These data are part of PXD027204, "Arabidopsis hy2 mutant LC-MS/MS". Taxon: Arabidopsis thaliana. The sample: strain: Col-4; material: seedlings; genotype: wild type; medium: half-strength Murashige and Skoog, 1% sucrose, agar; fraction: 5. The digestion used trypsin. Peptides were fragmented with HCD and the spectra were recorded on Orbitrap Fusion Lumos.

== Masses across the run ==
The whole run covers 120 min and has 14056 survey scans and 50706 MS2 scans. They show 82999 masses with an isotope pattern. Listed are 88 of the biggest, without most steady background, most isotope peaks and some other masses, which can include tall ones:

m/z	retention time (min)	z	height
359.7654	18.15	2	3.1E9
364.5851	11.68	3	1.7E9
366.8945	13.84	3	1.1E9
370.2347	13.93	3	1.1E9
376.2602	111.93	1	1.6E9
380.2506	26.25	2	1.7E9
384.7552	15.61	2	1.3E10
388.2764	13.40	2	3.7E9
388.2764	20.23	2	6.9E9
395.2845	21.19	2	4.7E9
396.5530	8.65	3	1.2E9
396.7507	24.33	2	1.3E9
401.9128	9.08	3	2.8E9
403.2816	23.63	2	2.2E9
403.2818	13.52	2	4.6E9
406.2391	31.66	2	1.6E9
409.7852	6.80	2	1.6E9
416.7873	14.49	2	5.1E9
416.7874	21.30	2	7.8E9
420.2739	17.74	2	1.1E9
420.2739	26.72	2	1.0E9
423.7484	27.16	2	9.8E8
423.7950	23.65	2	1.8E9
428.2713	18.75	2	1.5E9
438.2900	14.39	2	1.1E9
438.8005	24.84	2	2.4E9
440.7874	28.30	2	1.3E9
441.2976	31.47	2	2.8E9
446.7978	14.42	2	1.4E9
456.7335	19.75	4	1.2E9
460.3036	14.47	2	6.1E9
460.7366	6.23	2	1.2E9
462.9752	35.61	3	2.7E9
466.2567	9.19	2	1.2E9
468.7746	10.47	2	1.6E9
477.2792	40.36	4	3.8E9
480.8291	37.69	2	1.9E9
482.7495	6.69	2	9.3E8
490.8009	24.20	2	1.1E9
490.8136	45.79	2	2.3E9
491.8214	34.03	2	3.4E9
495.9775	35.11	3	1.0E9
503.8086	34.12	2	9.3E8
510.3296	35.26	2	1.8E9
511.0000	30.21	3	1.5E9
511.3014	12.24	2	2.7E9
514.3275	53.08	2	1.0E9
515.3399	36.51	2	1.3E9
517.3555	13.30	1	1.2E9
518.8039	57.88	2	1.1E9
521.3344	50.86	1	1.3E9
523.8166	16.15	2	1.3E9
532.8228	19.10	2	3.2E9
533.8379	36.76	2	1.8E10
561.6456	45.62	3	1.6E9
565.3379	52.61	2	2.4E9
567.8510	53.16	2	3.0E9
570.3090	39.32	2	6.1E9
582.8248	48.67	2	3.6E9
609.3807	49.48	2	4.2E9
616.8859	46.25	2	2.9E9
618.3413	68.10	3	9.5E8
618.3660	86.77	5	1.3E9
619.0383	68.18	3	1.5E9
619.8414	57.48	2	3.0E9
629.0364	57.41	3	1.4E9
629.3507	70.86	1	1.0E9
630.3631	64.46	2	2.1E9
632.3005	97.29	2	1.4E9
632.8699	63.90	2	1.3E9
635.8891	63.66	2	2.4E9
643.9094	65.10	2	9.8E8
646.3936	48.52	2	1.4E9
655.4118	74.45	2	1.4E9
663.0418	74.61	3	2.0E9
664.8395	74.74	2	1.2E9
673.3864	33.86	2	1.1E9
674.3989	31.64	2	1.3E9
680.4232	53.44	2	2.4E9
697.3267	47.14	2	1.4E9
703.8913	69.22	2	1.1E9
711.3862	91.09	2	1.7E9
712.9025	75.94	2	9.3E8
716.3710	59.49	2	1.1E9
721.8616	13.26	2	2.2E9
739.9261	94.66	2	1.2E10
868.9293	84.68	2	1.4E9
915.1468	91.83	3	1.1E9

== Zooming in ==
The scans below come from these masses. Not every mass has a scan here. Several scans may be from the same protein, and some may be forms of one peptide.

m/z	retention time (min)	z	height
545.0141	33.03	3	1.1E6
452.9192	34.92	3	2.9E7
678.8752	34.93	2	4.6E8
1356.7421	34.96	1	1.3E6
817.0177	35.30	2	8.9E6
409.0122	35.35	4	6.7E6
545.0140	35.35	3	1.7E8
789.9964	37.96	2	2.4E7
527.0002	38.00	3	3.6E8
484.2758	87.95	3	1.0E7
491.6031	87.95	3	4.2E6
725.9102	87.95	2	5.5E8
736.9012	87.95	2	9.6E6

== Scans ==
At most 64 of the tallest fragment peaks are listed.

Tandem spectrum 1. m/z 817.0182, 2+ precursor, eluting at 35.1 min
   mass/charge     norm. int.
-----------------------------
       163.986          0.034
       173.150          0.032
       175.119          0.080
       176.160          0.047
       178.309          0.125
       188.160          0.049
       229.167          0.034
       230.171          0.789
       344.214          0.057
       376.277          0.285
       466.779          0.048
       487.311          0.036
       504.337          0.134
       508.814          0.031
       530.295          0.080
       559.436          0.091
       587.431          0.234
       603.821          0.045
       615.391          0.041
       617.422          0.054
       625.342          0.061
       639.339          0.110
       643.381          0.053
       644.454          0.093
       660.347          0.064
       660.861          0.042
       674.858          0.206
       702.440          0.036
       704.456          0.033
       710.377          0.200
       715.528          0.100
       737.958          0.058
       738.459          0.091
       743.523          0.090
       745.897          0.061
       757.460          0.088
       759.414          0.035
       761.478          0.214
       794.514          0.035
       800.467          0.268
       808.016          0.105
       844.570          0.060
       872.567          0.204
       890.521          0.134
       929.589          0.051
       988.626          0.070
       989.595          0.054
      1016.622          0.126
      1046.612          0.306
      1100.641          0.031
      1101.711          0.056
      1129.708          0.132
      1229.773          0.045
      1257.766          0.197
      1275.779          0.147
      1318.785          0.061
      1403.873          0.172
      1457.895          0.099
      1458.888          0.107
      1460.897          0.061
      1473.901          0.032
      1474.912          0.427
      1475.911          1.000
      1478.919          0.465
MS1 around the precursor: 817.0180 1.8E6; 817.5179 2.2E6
Interpretation: [TMT6plex]-K[TMT6plex]GVEGSLQK[TMT6plex]
Confidence: 99%
Source protein: Ferredoxin-dependent glutamate synthase 1, chloroplastic/mitochondrial (GLU1, Q9ZNZ7)
Peak identities: 230.17 (cleaved tag), 1046.61 (y8), 376.28 (y1), 587.43 (b1), 761.48 (y5), 872.57 (b4), 1257.77 (b8), 890.52 (y6), 504.34 (y2), 1129.71 (b7), 1016.62 (b6), 808.02 (parent-H2O^2+), 715.53 (a3), 644.45 (b2), 559.44 (a1), 743.52 (b3), 988.63 (a6), 844.57 (a4), 344.21 (y4-NH3^2+), 1101.71 (a7), 989.60 (y7), 617.42 (y3), 929.59 (b5), 1229.77 (a8), 487.31 (y2-NH3), 704.46 (y4), 508.81 (b6^2+)

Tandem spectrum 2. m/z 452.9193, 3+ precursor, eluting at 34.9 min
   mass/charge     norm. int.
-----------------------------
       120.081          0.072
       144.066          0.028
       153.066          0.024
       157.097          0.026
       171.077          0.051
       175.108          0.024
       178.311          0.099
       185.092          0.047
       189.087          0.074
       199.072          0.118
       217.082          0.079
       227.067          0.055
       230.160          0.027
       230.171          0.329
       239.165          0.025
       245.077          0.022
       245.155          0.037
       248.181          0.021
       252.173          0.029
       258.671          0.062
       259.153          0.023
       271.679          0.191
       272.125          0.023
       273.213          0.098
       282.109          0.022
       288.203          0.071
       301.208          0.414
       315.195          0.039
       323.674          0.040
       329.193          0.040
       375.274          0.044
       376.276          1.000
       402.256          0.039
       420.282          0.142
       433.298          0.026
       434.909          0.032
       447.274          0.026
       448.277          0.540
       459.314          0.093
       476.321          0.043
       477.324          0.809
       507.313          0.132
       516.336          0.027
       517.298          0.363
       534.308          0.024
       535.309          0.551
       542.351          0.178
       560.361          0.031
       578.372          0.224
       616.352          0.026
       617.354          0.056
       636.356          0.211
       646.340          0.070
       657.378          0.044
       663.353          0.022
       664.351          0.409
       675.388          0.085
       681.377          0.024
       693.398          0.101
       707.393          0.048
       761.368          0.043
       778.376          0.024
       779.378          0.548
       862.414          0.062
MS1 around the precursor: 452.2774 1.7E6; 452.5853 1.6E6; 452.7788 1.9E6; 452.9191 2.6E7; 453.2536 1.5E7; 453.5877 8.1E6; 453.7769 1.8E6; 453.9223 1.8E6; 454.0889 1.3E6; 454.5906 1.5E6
Interpretation: [TMT6plex]-AFSEDTTK[TMT6plex]
Confidence: 99%
Source protein: Ferredoxin-dependent glutamate synthase 1, chloroplastic/mitochondrial (GLU1, Q9ZNZ7)
Peak identities: 376.28 (y1), 477.32 (y2), 535.31 (b3), 779.38 (b5), 448.28 (b2), 301.21 (b1), 664.35 (b4), 517.30 (b3-H2O), 230.17 (cleaved tag), 578.37 (y3), 636.36 (a4), 420.28 (a2), 507.31 (a3), 199.07 (int SE-H2O), 693.40 (y4), 273.21 (a1), 459.31 (y2-H2O), 675.39 (y4-H2O), 217.08 (int SE), 189.09 (int SE-CO), 120.08 (imm F), 646.34 (b4-H2O), 862.41 (b6-H2O), 227.07 (int ED-H2O), 761.37 (b5-H2O), 560.36 (y3-H2O), 230.16 (y2-H2O^2+), 239.17 (y2^2+), 245.08 (int ED)

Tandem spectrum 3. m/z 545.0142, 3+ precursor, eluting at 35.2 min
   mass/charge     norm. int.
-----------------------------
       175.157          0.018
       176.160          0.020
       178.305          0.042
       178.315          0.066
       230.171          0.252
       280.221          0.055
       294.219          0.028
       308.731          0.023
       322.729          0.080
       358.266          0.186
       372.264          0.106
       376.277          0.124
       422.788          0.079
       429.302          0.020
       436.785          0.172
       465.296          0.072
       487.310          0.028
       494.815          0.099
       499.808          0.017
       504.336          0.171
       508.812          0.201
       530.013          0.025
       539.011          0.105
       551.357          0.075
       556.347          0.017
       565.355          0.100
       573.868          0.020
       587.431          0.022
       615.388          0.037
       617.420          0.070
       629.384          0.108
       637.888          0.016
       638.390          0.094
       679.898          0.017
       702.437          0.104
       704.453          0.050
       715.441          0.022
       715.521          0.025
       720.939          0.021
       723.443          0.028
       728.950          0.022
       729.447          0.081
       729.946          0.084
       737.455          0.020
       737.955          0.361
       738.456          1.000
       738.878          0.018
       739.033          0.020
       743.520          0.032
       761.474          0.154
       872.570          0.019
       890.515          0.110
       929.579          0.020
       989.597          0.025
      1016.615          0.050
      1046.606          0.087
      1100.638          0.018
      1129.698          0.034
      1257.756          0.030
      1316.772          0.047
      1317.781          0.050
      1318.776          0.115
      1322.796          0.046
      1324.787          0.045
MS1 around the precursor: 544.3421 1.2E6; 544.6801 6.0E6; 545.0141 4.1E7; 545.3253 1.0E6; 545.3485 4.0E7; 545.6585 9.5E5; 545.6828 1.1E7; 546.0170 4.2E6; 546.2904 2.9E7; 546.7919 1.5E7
The same neutral mass as scan 1, at another charge and at about the same time. The peaks in common include that scan's b8, y1, y2, y3, y4, y5, y6 and y8.
Interpretation: [TMT6plex]-K[TMT6plex]GVEGSLQK[TMT6plex]
Confidence: 99%
Source protein: Ferredoxin-dependent glutamate synthase 1, chloroplastic/mitochondrial (GLU1, Q9ZNZ7)
Peak identities: 230.17 (cleaved tag), 508.81 (b6^2+), 358.27 (y1-H2O), 436.79 (b4^2+), 504.34 (y2), 761.47 (y5), 376.28 (y1), 890.52 (y6), 629.38 (b8^2+), 372.26 (b3^2+), 539.01 (parent-H2O^3+), 565.36 (b7^2+), 1046.61 (y8), 322.73 (b2^2+), 465.30 (b5^2+), 617.42 (y3), 704.45 (y4), 1016.62 (b6), 1129.70 (b7), 743.52 (b3), 1257.76 (b8), 487.31 (y2-NH3), 294.22 (b1^2+), 715.52 (a3), 587.43 (b1), 929.58 (b5), 872.57 (b4), 556.35 (b7-H2O^2+), 499.81 (b6-H2O^2+)

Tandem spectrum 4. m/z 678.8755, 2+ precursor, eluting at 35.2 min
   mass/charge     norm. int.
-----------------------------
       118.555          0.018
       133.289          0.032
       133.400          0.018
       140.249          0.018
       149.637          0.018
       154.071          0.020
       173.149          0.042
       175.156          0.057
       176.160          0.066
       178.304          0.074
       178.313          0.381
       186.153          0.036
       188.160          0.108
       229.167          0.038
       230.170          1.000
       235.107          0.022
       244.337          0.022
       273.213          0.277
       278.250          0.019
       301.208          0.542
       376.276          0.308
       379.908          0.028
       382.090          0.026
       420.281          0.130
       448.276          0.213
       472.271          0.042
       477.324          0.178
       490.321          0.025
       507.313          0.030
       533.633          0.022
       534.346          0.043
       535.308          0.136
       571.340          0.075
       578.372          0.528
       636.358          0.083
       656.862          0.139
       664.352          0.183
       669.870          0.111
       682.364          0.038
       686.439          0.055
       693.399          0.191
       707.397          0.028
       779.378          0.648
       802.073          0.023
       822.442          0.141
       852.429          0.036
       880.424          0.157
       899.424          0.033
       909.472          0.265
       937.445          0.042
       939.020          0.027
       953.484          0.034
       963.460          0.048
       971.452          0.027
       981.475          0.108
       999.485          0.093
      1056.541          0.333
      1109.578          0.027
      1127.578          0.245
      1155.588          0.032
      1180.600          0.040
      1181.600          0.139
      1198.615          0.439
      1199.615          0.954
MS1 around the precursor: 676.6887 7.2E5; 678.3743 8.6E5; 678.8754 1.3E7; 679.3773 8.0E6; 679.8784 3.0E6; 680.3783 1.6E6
The same neutral mass as scan 2, in a different charge state and at about the same time. Recurring here: that scan's b2, b3, b4, b5, y1, y2, y3 and y4.
Interpretation: [TMT6plex]-AFSEDTTK[TMT6plex]
Confidence: 99%
Source protein: Ferredoxin-dependent glutamate synthase 1, chloroplastic/mitochondrial (GLU1, Q9ZNZ7)
Peak identities: 230.17 (cleaved tag), 779.38 (b5), 301.21 (b1), 578.37 (y3), 1056.54 (y7), 376.28 (y1), 273.21 (a1), 909.47 (y6), 448.28 (b2), 693.40 (y4), 664.35 (b4), 477.32 (y2), 880.42 (b6), 822.44 (y5), 535.31 (b3), 420.28 (a2), 669.87 (parent-H2O^2+), 981.48 (b7), 636.36 (a4), 963.46 (b7-H2O), 852.43 (a6), 953.48 (a7), 507.31 (a3), 235.11 (int FS)

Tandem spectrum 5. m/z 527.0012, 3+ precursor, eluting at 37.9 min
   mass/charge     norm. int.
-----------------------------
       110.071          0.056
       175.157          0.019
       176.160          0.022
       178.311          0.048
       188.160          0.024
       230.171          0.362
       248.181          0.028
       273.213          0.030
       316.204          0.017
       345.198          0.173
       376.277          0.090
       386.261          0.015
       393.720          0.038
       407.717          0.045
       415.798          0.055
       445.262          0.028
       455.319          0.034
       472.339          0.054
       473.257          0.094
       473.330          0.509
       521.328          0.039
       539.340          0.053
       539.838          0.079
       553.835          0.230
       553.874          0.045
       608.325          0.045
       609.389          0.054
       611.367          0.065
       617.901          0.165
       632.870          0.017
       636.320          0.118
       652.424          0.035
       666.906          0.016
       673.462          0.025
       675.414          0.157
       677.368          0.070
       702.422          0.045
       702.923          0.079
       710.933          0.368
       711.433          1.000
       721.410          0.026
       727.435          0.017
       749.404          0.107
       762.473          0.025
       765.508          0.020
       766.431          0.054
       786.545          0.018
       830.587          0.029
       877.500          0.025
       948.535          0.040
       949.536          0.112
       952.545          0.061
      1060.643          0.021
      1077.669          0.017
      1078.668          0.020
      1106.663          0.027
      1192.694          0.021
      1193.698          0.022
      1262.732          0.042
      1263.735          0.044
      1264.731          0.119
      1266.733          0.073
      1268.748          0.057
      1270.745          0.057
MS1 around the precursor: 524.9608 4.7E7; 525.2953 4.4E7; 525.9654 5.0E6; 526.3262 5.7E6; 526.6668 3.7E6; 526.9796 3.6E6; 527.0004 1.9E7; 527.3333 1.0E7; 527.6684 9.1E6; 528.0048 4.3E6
Interpretation: [TMT6plex]-DQYLK[TMT6plex]PK[TMT6plex]
Confidence: 99%
Source protein: Ferredoxin-dependent glutamate synthase 1, chloroplastic/mitochondrial (GLU1, Q9ZNZ7)
Peak identities: 473.33 (y2), 230.17 (cleaved tag), 553.84 (b5^2+), 345.20 (b1), 617.90 (y6^2+), 636.32 (b3), 749.40 (b4), 473.26 (b2), 376.28 (y1), 415.80 (y3^2+), 609.39 (y6-NH3^2+), 472.34 (y4^2+), 553.87 (y5^2+), 608.33 (a3), 521.33 (parent-NH3^3+), 455.32 (y2-H2O), 830.59 (y3), 445.26 (a2), 1106.66 (b5), 721.41 (a4), 762.47 (int QYLK[TMT6plex]), 1078.67 (a5)

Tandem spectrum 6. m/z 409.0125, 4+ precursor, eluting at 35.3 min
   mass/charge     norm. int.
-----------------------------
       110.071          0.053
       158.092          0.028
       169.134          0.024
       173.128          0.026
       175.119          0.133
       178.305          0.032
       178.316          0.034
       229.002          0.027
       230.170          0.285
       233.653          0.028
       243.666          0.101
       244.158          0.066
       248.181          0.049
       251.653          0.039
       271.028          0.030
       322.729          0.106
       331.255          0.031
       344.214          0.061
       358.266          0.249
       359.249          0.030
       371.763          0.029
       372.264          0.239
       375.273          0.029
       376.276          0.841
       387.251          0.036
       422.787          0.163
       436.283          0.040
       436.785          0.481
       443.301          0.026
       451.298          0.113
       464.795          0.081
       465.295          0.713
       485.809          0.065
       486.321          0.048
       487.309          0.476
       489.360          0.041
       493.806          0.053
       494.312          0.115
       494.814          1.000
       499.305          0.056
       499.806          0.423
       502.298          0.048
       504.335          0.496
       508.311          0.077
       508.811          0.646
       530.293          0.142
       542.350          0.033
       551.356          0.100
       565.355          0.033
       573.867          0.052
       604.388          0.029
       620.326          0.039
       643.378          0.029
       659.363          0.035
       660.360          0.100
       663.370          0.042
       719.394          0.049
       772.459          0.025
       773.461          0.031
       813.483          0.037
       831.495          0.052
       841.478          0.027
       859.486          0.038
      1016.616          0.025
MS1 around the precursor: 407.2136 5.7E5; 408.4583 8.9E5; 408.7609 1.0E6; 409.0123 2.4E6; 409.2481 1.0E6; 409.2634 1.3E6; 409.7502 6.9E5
The same neutral mass as scan 3, in a different charge state and at about the same time. The peaks in common include that scan's b3^2+, b4^2+, b5^2+, b6, b6^2+, b7^2+, y1 and y2.
Interpretation: [TMT6plex]-K[TMT6plex]GVEGSLQK[TMT6plex]
Confidence: 99%
Source protein: Ferredoxin-dependent glutamate synthase 1, chloroplastic/mitochondrial (GLU1, Q9ZNZ7)
Peak identities: 376.28 (y1), 465.30 (b5^2+), 508.81 (b6^2+), 504.34 (y2), 436.79 (b4^2+), 487.31 (y2-NH3), 499.81 (b6-H2O^2+), 230.17 (cleaved tag), 358.27 (y1-H2O), 372.26 (b3^2+), 322.73 (b2^2+), 244.16 (y2-NH3^2+), 344.21 (y4-NH3^2+), 565.36 (b7^2+), 359.25 (y1-NH3), 1016.62 (b6)

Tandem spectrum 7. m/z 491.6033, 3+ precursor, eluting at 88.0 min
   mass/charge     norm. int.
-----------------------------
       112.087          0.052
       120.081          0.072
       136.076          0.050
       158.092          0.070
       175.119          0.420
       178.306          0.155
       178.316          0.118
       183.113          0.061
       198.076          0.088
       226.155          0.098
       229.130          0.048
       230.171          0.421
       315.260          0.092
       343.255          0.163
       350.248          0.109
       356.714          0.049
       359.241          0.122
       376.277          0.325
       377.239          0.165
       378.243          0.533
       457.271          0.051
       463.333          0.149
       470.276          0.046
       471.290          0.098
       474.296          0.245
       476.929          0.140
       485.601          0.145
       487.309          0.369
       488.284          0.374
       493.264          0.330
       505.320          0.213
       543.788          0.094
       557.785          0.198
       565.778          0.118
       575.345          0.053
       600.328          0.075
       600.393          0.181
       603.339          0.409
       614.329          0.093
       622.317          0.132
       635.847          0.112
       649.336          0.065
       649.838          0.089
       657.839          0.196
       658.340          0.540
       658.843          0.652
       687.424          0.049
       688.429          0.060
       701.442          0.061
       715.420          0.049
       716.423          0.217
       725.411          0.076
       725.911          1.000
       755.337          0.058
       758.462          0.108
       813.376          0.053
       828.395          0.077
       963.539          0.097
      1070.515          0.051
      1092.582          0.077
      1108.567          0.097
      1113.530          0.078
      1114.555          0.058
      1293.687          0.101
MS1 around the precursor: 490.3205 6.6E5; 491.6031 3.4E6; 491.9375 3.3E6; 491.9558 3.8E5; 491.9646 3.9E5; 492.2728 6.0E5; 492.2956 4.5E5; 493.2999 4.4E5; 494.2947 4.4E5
Interpretation: [TMT6plex]-ISGLTFDELAR with a sodium ion in place of a proton (+21.982 Da); the site is not settled
Confidence: 90%
Source protein: Ferredoxin-dependent glutamate synthase 1, chloroplastic/mitochondrial (GLU1, Q9ZNZ7)
Peak identities: 230.17 (cleaved tag), 175.12 (y1), 488.28 (y4), 487.31 (b3), 600.39 (b4), 343.26 (b1), 485.60 (parent-H2O^3+), 359.24 (y3), 565.78 (y10^2+), 315.26 (a1), 1113.53 (y10-NH3), 120.08 (imm F), 158.09 (y1-NH3), 701.44 (b5), 1114.56 (b8), 755.34 (y6-NH3), 112.09 (imm R-NH3), 229.13 (y2-NH3), 470.28 (y4-H2O)

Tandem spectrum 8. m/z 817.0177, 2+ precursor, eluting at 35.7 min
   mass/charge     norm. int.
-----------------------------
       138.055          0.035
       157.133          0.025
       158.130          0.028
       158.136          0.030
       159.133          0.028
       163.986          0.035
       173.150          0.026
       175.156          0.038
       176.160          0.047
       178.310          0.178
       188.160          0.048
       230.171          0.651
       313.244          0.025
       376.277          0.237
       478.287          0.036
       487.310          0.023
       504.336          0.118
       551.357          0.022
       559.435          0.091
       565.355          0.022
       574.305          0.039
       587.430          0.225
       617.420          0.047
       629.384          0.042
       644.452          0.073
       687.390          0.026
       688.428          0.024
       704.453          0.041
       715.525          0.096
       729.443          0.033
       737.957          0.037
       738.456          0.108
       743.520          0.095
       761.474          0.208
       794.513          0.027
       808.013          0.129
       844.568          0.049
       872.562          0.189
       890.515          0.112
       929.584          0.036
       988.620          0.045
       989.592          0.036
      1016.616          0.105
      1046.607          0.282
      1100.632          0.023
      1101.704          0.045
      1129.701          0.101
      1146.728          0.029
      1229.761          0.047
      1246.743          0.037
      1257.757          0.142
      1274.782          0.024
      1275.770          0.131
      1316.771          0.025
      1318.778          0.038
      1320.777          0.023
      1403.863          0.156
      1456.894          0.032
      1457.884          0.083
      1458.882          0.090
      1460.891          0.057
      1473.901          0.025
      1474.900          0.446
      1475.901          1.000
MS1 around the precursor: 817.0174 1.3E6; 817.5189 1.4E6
The same neutral mass as scan 6, at another charge and at about the same time. Recurring here: that scan's b6, b7^2+, y1 and y2.
Interpretation: [TMT6plex]-K[TMT6plex]GVEGSLQK[TMT6plex]
Confidence: 99%
Source protein: Ferredoxin-dependent glutamate synthase 1, chloroplastic/mitochondrial (GLU1, Q9ZNZ7)
Peak identities: 230.17 (cleaved tag), 1046.61 (y8), 376.28 (y1), 587.43 (b1), 761.47 (y5), 872.56 (b4), 1257.76 (b8), 808.01 (parent-H2O^2+), 504.34 (y2), 890.52 (y6), 1016.62 (b6), 1129.70 (b7), 715.53 (a3), 743.52 (b3), 559.44 (a1), 644.45 (b2), 844.57 (a4), 1229.76 (a8), 617.42 (y3), 1101.70 (a7), 988.62 (a6), 629.38 (b8^2+), 704.45 (y4), 929.58 (b5), 989.59 (y7), 487.31 (y2-NH3), 565.36 (b7^2+)

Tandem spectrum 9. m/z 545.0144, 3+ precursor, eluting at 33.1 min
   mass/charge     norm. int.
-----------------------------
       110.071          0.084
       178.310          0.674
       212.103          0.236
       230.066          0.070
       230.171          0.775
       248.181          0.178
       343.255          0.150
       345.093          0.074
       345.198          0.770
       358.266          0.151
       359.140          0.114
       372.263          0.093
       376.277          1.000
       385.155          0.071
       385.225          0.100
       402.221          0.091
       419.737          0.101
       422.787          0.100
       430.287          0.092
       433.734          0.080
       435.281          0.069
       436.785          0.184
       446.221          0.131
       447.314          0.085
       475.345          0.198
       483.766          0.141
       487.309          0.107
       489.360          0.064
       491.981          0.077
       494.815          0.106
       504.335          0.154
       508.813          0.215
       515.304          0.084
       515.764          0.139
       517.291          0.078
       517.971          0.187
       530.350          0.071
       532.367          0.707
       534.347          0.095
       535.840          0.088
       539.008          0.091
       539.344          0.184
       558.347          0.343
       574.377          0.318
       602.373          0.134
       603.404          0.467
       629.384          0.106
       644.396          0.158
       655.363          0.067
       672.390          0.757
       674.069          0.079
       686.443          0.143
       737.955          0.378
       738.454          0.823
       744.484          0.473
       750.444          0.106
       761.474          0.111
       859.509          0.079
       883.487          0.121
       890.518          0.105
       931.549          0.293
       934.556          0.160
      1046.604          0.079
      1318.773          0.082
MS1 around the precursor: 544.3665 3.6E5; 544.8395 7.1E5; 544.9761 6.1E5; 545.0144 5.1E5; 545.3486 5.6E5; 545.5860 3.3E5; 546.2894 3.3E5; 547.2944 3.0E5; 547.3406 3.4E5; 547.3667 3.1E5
Same neutral mass as scan 1, at another charge, but 2 min earlier. The peaks in common include scan 1's b6^2+, y1, y2, y5, y6 and y8.
Interpretation: [TMT6plex]-K[TMT6plex]GVEGSLQK[TMT6plex]
Confidence: 99%
Source protein: Ferredoxin-dependent glutamate synthase 1, chloroplastic/mitochondrial (GLU1, Q9ZNZ7)
Peak identities: 376.28 (y1), 230.17 (cleaved tag), 508.81 (b6^2+), 539.34 (parent-NH3^3+), 436.79 (b4^2+), 504.34 (y2), 358.27 (y1-H2O), 686.44 (y4-H2O), 761.47 (y5), 487.31 (y2-NH3), 629.38 (b8^2+), 890.52 (y6), 372.26 (b3^2+), 539.01 (parent-H2O^3+), 1046.60 (y8)
Further peaks fit a co-eluting peptide: [TMT6plex]-LSQNPNM[Oxidation]AGVK[TMT6plex] (3+), giving 430.29 (b2), 475.35 (y2), 532.37 (y3), 558.35 (b3), 603.40 (y4), 672.39 (b4), 750.44 (y5), 883.49 (b6)

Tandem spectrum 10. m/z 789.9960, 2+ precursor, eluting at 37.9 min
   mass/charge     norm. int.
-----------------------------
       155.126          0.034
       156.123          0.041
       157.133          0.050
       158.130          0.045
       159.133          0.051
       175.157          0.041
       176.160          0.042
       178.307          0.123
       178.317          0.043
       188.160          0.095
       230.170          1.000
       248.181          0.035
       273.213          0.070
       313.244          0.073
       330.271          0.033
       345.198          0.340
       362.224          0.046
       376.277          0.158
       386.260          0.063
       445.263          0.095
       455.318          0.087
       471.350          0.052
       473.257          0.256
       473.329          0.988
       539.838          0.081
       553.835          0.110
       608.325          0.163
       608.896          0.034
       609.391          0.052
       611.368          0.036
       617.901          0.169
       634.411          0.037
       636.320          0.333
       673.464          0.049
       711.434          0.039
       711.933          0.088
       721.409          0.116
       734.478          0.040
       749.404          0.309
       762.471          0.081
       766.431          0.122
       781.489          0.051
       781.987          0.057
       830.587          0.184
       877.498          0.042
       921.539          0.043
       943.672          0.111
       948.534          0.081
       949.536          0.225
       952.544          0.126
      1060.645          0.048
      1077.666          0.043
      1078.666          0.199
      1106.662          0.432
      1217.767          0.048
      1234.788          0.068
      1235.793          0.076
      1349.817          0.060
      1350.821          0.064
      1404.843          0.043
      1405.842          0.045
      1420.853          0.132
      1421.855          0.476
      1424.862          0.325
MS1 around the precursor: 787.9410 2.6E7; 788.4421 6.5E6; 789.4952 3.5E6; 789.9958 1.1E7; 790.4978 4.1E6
Same neutral mass as scan 5, in a different charge state and at about the same time. Recurring here: that scan's b3, b4, b5, b5^2+, y1, y2, y3 and y6^2+.
Interpretation: [TMT6plex]-DQYLK[TMT6plex]PK[TMT6plex]
Confidence: 99%
Source protein: Ferredoxin-dependent glutamate synthase 1, chloroplastic/mitochondrial (GLU1, Q9ZNZ7)
Peak identities: 230.17 (cleaved tag), 473.33 (y2), 1106.66 (b5), 345.20 (b1), 636.32 (b3), 749.40 (b4), 473.26 (b2), 1078.67 (a5), 830.59 (y3), 617.90 (y6^2+), 608.33 (a3), 376.28 (y1), 721.41 (a4), 943.67 (y4), 553.84 (b5^2+), 445.26 (a2), 455.32 (y2-H2O), 762.47 (int QYLK[TMT6plex]), 1235.79 (y6 isotope), 1234.79 (y6), 781.99 (parent-NH3^2+ isotope), 471.35 (int LK[TMT6plex]), 609.39 (y6-NH3^2+), 781.49 (parent-NH3^2+), 1217.77 (y6-NH3), 634.41 (int YLK[TMT6plex])

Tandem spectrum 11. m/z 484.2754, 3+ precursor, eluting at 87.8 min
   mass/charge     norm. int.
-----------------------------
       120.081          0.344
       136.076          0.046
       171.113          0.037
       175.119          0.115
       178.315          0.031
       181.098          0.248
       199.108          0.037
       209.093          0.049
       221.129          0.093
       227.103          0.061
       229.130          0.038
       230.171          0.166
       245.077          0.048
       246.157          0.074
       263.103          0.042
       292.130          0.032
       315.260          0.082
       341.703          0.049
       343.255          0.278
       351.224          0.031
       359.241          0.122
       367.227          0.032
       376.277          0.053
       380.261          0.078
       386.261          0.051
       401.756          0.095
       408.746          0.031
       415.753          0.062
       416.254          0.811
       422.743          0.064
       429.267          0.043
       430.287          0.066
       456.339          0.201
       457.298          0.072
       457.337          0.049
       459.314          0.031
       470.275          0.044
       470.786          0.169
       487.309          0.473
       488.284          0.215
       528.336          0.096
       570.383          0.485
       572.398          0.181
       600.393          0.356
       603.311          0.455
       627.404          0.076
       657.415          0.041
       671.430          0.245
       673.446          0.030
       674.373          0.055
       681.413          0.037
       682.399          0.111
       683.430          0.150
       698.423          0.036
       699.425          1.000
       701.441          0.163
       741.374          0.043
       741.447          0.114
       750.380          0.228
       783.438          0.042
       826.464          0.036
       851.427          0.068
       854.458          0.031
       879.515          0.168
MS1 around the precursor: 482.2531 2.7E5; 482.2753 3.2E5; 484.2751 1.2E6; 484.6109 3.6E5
Compared with scan 7, the neutral mass is about 21.98 Da lighter. Shared peaks include that scan's b1, b3, b4, b5, y1, y3 and y4.
Interpretation: [TMT6plex]-ISGLTFDELAR
Confidence: 99%
Source protein: Ferredoxin-dependent glutamate synthase 1, chloroplastic/mitochondrial (GLU1, Q9ZNZ7)
Peak identities: 487.31 (b3), 603.31 (y5), 600.39 (b4), 120.08 (imm F), 343.26 (b1), 750.38 (y6), 488.28 (y4), 572.40 (a4), 230.17 (cleaved tag), 701.44 (b5), 683.43 (b5-H2O), 359.24 (y3), 175.12 (y1), 315.26 (a1), 246.16 (y2), 851.43 (y7), 430.29 (b2), 470.28 (y4-H2O), 229.13 (y2-NH3), 459.31 (a3), 673.45 (a5)

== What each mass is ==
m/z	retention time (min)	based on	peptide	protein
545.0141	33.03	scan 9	[TMT6plex]-K[TMT6plex]GVEGSLQK[TMT6plex]	GLU1
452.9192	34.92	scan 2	[TMT6plex]-AFSEDTTK[TMT6plex]	GLU1
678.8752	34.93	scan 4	[TMT6plex]-AFSEDTTK[TMT6plex]	GLU1
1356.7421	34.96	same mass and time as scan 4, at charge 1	[TMT6plex]-AFSEDTTK[TMT6plex]	GLU1
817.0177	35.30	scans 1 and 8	[TMT6plex]-K[TMT6plex]GVEGSLQK[TMT6plex]	GLU1
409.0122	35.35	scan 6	[TMT6plex]-K[TMT6plex]GVEGSLQK[TMT6plex]	GLU1
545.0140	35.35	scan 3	[TMT6plex]-K[TMT6plex]GVEGSLQK[TMT6plex]	GLU1
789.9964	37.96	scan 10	[TMT6plex]-DQYLK[TMT6plex]PK[TMT6plex]	GLU1
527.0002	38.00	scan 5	[TMT6plex]-DQYLK[TMT6plex]PK[TMT6plex]	GLU1
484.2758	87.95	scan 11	[TMT6plex]-ISGLTFDELAR	GLU1
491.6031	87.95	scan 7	[TMT6plex]-ISGLTFDELAR, carrying a sodium ion in place of a proton (+21.982 Da) at an undetermined site	GLU1
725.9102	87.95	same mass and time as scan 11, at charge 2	[TMT6plex]-ISGLTFDELAR	GLU1
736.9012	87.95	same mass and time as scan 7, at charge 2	[TMT6plex]-ISGLTFDELAR + a sodium ion in place of a proton (+21.982 Da) (site open)	GLU1

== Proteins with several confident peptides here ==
- Scans 1, 2, 3, 4, 5, 6, 7, 8, 9, 10 and 11: 4 peptides of Ferredoxin-dependent glutamate synthase 1, chloroplastic/mitochondrial (GLU1, Q9ZNZ7). These scans cover residues 666-672, 682-690, 863-873 and 882-889 of its 1622 residues.